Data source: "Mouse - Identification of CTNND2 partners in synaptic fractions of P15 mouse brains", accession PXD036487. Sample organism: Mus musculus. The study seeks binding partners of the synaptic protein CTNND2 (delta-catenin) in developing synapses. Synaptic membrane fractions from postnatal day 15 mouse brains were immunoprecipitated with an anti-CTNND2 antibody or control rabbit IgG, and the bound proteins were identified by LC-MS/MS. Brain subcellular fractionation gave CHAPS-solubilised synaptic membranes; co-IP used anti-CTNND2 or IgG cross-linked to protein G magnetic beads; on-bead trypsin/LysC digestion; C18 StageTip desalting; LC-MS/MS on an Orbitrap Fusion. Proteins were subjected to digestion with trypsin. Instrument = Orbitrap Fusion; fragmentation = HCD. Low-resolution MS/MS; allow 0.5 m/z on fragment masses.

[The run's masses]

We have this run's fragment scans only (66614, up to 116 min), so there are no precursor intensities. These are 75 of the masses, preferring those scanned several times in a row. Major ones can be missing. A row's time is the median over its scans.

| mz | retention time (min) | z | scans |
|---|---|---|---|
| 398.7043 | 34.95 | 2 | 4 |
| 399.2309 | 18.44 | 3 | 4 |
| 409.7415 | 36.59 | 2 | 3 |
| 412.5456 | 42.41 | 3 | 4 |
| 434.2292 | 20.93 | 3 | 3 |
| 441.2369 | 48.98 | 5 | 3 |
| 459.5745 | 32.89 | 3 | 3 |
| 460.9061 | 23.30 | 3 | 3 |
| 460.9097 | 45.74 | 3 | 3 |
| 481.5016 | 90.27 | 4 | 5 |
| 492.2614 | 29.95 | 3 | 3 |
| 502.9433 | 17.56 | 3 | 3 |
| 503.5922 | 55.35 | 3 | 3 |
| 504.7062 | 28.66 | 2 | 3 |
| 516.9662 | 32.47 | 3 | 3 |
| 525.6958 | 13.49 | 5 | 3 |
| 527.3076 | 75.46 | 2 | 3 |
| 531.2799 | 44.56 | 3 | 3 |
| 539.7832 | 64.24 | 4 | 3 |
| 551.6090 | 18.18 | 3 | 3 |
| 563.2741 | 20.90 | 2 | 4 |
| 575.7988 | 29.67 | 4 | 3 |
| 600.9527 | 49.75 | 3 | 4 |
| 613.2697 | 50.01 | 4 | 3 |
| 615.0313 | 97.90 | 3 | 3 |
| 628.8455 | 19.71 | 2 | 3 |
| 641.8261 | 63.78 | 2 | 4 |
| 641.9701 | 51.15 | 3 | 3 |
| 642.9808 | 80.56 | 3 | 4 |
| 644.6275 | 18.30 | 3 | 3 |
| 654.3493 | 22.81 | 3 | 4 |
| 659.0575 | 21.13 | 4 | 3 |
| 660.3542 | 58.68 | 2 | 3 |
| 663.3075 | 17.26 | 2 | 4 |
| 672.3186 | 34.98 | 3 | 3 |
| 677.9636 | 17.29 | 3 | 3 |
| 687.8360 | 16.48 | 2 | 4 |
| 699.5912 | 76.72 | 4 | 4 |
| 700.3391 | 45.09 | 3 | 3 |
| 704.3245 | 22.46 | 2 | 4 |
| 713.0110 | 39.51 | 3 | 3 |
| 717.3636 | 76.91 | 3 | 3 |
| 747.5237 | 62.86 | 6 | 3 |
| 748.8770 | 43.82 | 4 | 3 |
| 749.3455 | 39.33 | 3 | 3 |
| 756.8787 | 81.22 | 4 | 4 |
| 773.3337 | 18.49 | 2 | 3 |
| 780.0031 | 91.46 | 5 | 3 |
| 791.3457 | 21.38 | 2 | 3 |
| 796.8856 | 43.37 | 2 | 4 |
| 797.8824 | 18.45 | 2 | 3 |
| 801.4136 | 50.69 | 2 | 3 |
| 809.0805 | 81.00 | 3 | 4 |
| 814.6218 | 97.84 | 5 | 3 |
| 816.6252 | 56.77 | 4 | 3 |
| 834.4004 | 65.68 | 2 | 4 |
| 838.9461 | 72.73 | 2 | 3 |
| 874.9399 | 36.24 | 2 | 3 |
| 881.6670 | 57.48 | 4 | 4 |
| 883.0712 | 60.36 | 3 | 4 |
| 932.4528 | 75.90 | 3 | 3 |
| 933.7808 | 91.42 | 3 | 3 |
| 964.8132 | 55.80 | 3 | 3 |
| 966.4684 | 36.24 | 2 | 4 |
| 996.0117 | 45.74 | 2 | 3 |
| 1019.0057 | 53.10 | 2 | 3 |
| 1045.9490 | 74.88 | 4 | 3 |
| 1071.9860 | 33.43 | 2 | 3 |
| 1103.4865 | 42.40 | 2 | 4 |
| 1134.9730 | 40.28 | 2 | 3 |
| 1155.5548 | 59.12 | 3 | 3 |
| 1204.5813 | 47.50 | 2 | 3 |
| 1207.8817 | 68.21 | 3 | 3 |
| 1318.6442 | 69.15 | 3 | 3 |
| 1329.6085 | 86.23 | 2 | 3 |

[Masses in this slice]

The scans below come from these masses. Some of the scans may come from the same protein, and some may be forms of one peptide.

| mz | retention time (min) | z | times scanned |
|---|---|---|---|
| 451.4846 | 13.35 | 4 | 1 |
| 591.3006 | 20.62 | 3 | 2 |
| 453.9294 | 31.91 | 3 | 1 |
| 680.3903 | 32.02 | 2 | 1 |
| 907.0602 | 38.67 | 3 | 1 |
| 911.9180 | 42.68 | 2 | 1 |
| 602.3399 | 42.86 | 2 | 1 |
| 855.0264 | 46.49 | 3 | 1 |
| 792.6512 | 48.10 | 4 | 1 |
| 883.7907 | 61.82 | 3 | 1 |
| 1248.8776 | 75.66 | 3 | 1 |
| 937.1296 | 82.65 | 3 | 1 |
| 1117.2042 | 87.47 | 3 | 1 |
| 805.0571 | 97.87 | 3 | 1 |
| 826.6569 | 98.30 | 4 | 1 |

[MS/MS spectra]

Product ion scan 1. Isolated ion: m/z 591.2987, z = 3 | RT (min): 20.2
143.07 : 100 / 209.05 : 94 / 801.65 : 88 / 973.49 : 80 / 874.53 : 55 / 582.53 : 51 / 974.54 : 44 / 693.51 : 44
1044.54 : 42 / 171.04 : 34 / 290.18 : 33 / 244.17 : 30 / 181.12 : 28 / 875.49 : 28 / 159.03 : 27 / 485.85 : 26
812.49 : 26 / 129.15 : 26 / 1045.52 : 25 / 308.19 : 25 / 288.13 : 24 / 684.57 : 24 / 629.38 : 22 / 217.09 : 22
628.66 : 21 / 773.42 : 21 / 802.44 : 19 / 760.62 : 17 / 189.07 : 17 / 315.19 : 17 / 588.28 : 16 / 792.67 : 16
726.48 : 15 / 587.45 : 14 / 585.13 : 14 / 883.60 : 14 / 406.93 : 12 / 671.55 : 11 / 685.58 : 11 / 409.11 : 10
Identified fragments: y2 at 244.17; y3 at 315.19; y9 at 812.49; y9 2+ at 406.93; y10 at 883.60; y11 2+ at 485.85; y14 2+ at 628.66; y15 2+ at 693.51; y17 2+ at 801.65; b2 at 171.04; y1-H2O at 129.15; y15-H2O 2+ at 684.57; a2 at 143.07
Top candidate: AVSEEGNDSAGGAALKAPK, probability 90%

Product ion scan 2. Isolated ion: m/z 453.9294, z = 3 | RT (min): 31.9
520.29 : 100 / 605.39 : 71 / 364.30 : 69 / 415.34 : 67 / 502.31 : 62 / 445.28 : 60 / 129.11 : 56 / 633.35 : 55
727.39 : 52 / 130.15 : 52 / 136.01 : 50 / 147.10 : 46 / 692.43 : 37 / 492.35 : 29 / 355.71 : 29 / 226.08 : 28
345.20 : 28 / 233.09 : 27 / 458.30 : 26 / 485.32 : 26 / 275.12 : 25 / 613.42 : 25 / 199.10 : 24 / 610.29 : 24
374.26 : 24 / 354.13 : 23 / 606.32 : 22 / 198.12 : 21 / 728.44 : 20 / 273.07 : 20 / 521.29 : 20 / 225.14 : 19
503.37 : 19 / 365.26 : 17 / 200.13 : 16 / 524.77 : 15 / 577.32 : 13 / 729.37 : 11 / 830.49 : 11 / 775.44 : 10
Identified fragments: y1 at 147.10; y3 at 275.12; y4 at 374.26; y5 at 502.31; y7 at 727.39; y7 2+ at 364.30; b4 at 520.29; b5 at 633.35; a5 at 605.39; a1 or y1-H2O at 129.11; Y immonium at 136.01; y5 isotope at 503.37; b4 isotope at 521.29; y7 isotope at 728.44
Top candidate: RLYSLPQQVGAK, probability 99%

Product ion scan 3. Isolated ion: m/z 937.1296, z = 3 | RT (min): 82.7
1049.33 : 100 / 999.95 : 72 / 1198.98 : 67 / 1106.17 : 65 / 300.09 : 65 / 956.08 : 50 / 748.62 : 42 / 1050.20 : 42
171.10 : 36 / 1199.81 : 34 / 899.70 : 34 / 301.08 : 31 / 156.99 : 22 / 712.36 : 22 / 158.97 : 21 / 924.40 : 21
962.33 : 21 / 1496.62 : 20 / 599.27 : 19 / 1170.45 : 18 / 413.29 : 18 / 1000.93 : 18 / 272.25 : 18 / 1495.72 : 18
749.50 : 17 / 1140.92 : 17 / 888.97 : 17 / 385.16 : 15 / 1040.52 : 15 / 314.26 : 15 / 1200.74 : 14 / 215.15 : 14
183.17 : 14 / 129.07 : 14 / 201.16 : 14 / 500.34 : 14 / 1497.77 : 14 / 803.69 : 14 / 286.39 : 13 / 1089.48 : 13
Identified fragments: y5 at 500.34; y11 at 1170.45; y14 at 1495.72; y14 2+ at 748.62; y17 2+ at 899.70; y18 2+ at 956.08; y19 2+ at 999.95; y20 2+ at 1049.33; y21 2+ at 1106.17; y22 2+ at 1198.98; b2 at 171.10; b3 at 300.09; b4 at 413.29; b5 at 599.27; b6 at 712.36; b16 2+ at 888.97; y1-H2O at 129.07; y20-H2O 2+ at 1040.52; a3 at 272.25; a4 at 385.16; W immonium at 158.97; y14 isotope at 1496.62
Top candidate: VAEIWIVSLSSQ[Deamidated]PIDHEDSAMQAGPK, probability 85%

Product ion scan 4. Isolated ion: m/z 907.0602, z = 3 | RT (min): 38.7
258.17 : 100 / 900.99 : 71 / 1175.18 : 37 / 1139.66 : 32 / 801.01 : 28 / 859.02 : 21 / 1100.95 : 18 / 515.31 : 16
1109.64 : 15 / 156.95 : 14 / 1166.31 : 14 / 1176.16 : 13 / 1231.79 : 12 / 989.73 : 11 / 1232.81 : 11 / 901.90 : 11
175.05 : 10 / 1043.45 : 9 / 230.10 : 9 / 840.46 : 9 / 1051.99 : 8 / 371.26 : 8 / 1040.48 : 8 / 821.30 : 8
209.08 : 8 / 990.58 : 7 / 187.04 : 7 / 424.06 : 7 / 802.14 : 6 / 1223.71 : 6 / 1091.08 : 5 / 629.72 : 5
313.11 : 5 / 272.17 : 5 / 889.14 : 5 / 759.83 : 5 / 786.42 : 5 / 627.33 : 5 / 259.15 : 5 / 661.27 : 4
Identified fragments: y1 at 175.05; y4 at 515.31; y15 2+ at 801.01; y19 2+ at 1051.99; y20 2+ at 1109.64; y21 2+ at 1175.18; y22 2+ at 1231.79; b2 at 258.17; b3 at 371.26; y2-H2O at 313.11; y11-NH3 at 1139.66; a2 at 230.10; y20-NH3 2+ or y20-H2O 2+ at 1100.95; prec-H2O 3+ at 900.99
Top candidate: AWIMDEEEDGEEEGAGGRQDPSRR, probability 90%

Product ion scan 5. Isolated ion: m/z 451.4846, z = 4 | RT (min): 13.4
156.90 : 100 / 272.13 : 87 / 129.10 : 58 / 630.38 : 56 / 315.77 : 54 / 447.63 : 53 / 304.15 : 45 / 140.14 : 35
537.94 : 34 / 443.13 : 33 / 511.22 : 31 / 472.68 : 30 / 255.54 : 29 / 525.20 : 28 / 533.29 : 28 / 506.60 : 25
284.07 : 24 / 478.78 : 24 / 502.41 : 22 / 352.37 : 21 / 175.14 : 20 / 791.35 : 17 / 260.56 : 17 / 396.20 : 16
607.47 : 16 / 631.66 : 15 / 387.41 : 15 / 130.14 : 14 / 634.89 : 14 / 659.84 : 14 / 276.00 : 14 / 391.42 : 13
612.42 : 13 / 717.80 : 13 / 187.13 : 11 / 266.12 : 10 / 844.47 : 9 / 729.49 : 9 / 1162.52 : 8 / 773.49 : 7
Identified fragments: y1 at 175.14; y4 at 533.29; y5 at 630.38; y5 2+ at 315.77; y6 at 729.49; y7 at 844.47; y9 2+ at 506.60; b4 2+ at 255.54; b5 2+ at 304.15; b7 at 791.35; b7 2+ at 396.20; b10 2+ at 537.94; y5-H2O at 612.42; b7-H2O at 773.49
Top candidate: SHREPPSPADVPEKTR, probability 99%

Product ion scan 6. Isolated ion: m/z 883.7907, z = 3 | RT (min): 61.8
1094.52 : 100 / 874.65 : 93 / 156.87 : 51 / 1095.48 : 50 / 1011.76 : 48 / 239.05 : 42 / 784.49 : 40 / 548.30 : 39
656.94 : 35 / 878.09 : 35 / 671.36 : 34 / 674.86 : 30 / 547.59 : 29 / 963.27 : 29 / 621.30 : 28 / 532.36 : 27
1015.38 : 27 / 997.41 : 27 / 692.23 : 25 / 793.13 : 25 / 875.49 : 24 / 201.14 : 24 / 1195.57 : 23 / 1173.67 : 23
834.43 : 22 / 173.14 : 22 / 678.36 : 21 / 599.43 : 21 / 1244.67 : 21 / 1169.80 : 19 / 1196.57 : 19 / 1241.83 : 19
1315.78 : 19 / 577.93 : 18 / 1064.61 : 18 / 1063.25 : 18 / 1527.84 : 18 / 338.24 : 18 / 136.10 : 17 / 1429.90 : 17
Identified fragments: y6 at 678.36; y9 at 997.41; y10 at 1094.52; y11 at 1195.57; b2 at 201.14; b6 at 671.36; b7 at 784.49; b12 2+ at 621.30; b13 2+ at 656.94; b14 2+ at 692.23; a2 at 173.14; a16 at 1527.84; y10 isotope at 1095.48; y11 isotope at 1196.57
Top candidate: SLQVSRLPSSGEAAATPTMSMTVVTK, probability 90%

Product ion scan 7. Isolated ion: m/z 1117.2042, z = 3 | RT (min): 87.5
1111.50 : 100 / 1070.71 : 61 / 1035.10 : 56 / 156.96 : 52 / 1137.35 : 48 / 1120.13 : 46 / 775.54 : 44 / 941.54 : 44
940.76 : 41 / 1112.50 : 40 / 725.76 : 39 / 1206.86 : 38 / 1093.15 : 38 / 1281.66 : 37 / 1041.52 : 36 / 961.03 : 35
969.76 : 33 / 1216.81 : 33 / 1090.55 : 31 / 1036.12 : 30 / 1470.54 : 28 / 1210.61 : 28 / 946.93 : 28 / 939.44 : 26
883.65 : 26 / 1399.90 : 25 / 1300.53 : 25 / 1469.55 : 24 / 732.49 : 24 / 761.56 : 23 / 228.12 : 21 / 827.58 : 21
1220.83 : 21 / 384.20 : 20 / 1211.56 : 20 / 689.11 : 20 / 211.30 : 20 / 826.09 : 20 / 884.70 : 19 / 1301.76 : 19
Identified fragments: y8 at 939.44; y10 at 1111.50; y11 at 1210.61; y12 at 1281.66; y30 3+ at 1041.52; b3 at 228.12; b11 at 1090.55; b15 2+ at 725.76; b16 2+ at 775.54; b17 2+ at 826.09; b18 2+ at 883.65; b19 2+ at 940.76; b20 2+ at 969.76; b21 2+ at 1035.10; b22 2+ at 1070.71; b23 2+ at 1120.13; a5 at 384.20; y14 or y28 2+ at 1469.55; y10 isotope at 1112.50; y11 isotope at 1211.56
Top candidate: AGVLAGHDNRVSCLGVTDDGMAVATGSWDSFLK, probability 90%

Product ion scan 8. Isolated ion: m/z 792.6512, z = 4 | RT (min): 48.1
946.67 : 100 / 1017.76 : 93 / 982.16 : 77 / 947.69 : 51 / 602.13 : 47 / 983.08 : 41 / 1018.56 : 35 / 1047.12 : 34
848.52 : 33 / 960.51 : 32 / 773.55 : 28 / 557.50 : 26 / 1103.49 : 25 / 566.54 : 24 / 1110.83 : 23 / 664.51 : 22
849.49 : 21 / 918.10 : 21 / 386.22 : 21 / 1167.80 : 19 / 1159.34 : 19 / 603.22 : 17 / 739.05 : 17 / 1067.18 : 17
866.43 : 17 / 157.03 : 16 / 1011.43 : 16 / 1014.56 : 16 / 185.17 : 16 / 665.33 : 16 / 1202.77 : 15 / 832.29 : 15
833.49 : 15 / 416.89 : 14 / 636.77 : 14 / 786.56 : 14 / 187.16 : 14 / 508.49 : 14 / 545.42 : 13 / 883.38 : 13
Identified fragments: y4 at 386.22; y8 at 832.29; y8 2+ at 416.89; y10 at 960.51; y18 2+ at 866.43; y19 2+ at 918.10; y20 2+ at 946.67; y21 2+ at 982.16; y22 2+ at 1017.76; y23 2+ at 1067.18; y24 2+ at 1110.83; y25 2+ at 1159.34; b6 at 664.51; b8 at 848.52; b11 2+ at 566.54; b21 2+ at 1011.43; b23 2+ at 1103.49; y1-H2O at 157.03; b10-H2O at 1014.56; y6 or b12 2+ at 602.13; b12 or y26 2+ at 1202.77; b8 isotope at 849.49
Top candidate: LRPLPSPSPSVAAGCSESRGAALGATESEGPGR at M+3, probability 90%

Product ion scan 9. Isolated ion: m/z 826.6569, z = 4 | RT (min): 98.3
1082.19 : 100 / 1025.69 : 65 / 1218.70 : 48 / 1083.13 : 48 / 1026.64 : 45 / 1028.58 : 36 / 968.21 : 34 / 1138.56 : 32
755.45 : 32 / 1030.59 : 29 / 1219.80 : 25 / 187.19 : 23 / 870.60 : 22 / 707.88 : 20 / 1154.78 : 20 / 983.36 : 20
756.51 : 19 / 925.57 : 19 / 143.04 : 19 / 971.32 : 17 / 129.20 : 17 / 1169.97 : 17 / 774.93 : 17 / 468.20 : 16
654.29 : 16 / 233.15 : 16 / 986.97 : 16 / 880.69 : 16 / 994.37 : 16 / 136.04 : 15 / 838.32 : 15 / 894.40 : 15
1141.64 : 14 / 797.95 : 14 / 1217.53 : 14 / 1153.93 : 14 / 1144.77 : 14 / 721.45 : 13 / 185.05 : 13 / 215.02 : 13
Identified fragments: y4 at 468.20; y6 at 654.29; y7 at 755.45; y9 at 925.57; y10 at 1028.58; y11 at 1141.64; y18 2+ at 986.97; b16 2+ at 968.21; b17 2+ at 1025.69; b18 2+ at 1082.19; b19 2+ at 1138.56; b21 2+ at 1218.70; y1-H2O at 129.20; a2 at 233.15; Y immonium at 136.04; y7 isotope at 756.51
Top candidate: LFDLRADQELMTYSHDNIICGITSVSFSK, probability 90%

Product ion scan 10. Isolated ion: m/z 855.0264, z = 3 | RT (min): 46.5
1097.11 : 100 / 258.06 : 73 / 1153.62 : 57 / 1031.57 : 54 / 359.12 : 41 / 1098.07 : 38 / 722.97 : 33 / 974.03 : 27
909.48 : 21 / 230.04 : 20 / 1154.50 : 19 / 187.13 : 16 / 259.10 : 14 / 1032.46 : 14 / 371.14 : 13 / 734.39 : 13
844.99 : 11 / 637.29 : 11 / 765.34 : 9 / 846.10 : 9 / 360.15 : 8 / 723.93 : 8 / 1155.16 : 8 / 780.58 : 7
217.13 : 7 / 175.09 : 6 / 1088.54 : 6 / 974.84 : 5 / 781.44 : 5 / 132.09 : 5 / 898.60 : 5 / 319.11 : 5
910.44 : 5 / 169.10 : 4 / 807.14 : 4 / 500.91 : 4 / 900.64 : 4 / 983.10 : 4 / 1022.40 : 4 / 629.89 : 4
Relative to scan 4, the neutral mass is about 156.10 Da lighter. The peaks in common include scan 4's b2, b3 and y1. Moved by the same mass, divided by the ion's charge: scan 4's y4 to 359.12 (y3 here), y15 2+ to 722.97 (y14 2+ here), y19 2+ to 974.03 (y18 2+ here), y20 2+ to 1031.57 (y19 2+ here), y21 2+ to 1097.11 (y20 2+ here).
Identified fragments: y1 at 175.09; y3 at 359.12; y10 2+ at 500.91; y12 2+ at 629.89; y14 2+ at 722.97; y15 2+ at 780.58; y16 2+ at 844.99; y17 2+ at 909.48; y18 2+ at 974.03; y19 2+ at 1031.57; y20 2+ at 1097.11; y21 2+ at 1153.62; b2 at 258.06; b3 at 371.14; y19-H2O 2+ at 1022.40; a2 at 230.04; y3 isotope at 360.15
Top candidate: AWIMDEEEDGEEEGAGGRQDPSR, probability 99%

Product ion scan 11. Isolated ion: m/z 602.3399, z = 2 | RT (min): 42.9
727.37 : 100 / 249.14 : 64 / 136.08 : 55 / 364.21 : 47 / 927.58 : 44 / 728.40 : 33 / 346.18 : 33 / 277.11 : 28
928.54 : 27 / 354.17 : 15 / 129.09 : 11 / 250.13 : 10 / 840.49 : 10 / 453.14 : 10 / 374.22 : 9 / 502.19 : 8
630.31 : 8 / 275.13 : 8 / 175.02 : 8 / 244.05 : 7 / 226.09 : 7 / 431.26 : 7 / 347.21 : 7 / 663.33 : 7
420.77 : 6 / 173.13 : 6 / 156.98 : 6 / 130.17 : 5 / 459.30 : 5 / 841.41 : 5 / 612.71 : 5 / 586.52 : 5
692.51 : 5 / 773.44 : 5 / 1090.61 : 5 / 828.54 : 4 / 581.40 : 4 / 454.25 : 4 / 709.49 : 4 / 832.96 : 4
Against scan 2, the neutral mass is about 156.10 Da lighter. Recurring here: that scan's y3, y4, y5 and y7.
Identified fragments: y3 at 275.13; y4 at 374.22; y5 at 502.19; y6 at 630.31; y7 at 727.37; y8 at 840.49; y8 2+ at 420.77; y9 at 927.58; y10 at 1090.61; b2 at 277.11; y1-H2O at 129.09; b3-H2O at 346.18; b4-H2O at 459.30; a2 at 249.14; b3 or y7 2+ at 364.21; Y immonium at 136.08; y7 isotope at 728.40; y8 isotope at 841.41; y9 isotope at 928.54
Top candidate: LYSLPQQVGAK, probability 99%

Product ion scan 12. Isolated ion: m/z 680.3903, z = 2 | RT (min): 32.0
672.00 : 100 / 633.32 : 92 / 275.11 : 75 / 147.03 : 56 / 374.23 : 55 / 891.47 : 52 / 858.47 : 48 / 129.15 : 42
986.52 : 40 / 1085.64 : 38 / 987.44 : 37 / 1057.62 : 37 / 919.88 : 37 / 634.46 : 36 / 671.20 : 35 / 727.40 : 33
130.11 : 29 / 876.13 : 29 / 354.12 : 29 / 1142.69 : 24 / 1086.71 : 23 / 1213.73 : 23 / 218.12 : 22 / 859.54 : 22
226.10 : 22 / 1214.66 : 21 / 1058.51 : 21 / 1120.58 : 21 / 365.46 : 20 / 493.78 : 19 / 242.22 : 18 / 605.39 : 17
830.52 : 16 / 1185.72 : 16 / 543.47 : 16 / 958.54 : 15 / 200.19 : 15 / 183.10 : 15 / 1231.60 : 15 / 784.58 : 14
Same neutral mass as scan 2, in a different charge state and at about the same time. The peaks in common include that scan's b5, y1, y3, y4 and y7.
Identified fragments: y1 at 147.03; y2 at 218.12; y3 at 275.11; y4 at 374.23; y7 at 727.40; b5 at 633.32; b7 at 858.47; b8 at 986.52; b8 2+ at 493.78; b9 at 1085.64; b9 2+ at 543.47; b10 at 1142.69; b11 at 1213.73; y2-H2O at 200.19; a1 at 129.15; a2 at 242.22; a5 at 605.39; a7 at 830.52; a8 at 958.54; y11-H2O or a11 at 1185.72; prec-H2O 2+ at 671.20; b5 isotope at 634.46; b7 isotope at 859.54; b9 isotope at 1086.71; b11 isotope at 1214.66
Top candidate: RLYSLPQQVGAK, probability 99%

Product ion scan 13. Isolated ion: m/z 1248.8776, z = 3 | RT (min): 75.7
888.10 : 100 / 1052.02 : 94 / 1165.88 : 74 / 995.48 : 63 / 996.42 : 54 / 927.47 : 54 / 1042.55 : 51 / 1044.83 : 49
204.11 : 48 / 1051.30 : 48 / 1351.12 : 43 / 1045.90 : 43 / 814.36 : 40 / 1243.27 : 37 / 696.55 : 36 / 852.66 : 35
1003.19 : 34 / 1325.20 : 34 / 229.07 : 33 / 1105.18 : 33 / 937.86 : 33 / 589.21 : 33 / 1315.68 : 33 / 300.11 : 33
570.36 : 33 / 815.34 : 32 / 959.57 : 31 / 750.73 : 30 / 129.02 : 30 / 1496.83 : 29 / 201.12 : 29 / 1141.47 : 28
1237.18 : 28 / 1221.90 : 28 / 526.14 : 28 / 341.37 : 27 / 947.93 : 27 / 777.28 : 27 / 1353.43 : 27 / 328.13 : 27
Identified fragments: none
Top candidate: none found

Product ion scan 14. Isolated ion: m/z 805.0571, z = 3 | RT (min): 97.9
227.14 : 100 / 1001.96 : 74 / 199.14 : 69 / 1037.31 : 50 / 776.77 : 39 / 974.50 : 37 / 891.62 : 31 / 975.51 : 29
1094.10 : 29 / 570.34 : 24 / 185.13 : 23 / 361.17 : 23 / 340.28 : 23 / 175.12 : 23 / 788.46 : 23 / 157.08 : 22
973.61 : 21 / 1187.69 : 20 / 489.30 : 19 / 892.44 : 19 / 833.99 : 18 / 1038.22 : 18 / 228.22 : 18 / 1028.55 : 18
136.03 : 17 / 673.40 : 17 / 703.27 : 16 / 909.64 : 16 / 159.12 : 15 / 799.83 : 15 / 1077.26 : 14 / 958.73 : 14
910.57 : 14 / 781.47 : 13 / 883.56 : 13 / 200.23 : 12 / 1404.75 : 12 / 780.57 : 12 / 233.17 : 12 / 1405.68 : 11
Identified fragments: y1 at 175.12; y3 at 361.17; y4 at 489.30; y6 at 673.40; y7 at 788.46; y8 at 974.50; y10 at 1187.69; y12 2+ at 703.27; y13 2+ at 776.77; y15 2+ at 891.62; y16 2+ at 973.61; y17 2+ at 1001.96; y18 2+ at 1037.31; y19 2+ at 1094.10; b2 at 227.14; b3 at 340.28; y1-H2O at 157.08; y18-H2O 2+ at 1028.55; a2 at 199.14; Y immonium at 136.03; W immonium at 159.12
Top candidate: LLLAGYDDFN[Deamidated]CNVWDALKADR, probability 80%; alternatively LLLAGYDDFNCN[Deamidated]VWDALKADR, probability 10%
The peaks do not settle the modification site.

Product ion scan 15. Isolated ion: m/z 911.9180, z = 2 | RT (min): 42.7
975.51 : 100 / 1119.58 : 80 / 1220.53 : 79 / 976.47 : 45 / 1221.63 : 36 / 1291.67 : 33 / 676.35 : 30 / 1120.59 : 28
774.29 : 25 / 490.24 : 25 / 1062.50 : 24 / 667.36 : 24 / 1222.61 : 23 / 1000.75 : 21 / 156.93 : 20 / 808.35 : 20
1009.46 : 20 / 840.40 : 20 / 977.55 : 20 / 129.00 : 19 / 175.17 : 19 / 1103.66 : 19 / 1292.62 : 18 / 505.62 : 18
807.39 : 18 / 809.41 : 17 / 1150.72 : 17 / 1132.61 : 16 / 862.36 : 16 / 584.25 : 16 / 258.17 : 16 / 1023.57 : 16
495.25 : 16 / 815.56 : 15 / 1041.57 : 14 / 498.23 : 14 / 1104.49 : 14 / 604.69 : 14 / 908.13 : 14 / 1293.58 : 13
Identified fragments: none
Top candidate: none found

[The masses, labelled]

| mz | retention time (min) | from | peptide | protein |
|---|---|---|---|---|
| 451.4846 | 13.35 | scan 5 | SHREPPSPADVPEKTR | Pacs2 |
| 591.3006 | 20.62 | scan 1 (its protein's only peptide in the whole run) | AVSEEGNDSAGGAALKAPK | Pde4d (rests on one peptide) |
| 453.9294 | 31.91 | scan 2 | RLYSLPQQVGAK | Hcn4 |
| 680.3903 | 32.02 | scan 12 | RLYSLPQQVGAK | Hcn4 |
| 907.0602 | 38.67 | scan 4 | AWIMDEEEDGEEEGAGGRQDPSRR | Hcn4 |
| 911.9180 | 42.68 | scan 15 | unlabelled | - |
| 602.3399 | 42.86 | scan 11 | LYSLPQQVGAK | Hcn4 |
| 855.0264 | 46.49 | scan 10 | AWIMDEEEDGEEEGAGGRQDPSR | Hcn4 |
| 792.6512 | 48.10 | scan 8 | LRPLPSPSPSVAAGCSESRGAALGATESEGPGR at M+3 | Hcn4 |
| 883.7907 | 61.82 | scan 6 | SLQVSRLPSSGEAAATPTMSMTVVTK | Pacs2 |
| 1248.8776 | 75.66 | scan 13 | unlabelled | - |
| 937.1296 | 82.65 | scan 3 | VAEIWIVSLSSQ[Deamidated]PIDHEDSAMQAGPK | Pacs2 |
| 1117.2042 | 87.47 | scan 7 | AGVLAGHDNRVSCLGVTDDGMAVATGSWDSFLK | Gnb1 (or a close relative) |
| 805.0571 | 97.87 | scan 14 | LLLAGYDDFN[Deamidated]CNVWDALKADR (site uncertain) | Gnb1 |
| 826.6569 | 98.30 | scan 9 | LFDLRADQELMTYSHDNIICGITSVSFSK | Gnb1 |

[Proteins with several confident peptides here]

- Scans 2, 4, 8, 10, 11 and 12: 5 peptides of Potassium/sodium hyperpolarization-activated cyclic nucleotide-gated channel 4 (Hcn4, O70507). These scans cover residues 11-46 and 50-82 of its 1201 residues.
- Scans 3, 5 and 6: 3 peptides of Phosphofurin acidic cluster sorting protein 2 (Pacs2, Q3V3Q7). These scans cover residues 136-161, 313-328 and 755-780 of its 862 residues.
- Scans 7, 9 and 14: 3 peptides of Guanine nucleotide-binding protein G(I)/G(S)/G(T) subunit beta-1 (Gnb1, P62874). These scans cover residues 252-280 and 284-337 of its 340 residues. 1 of the peptides could also come from a close relative.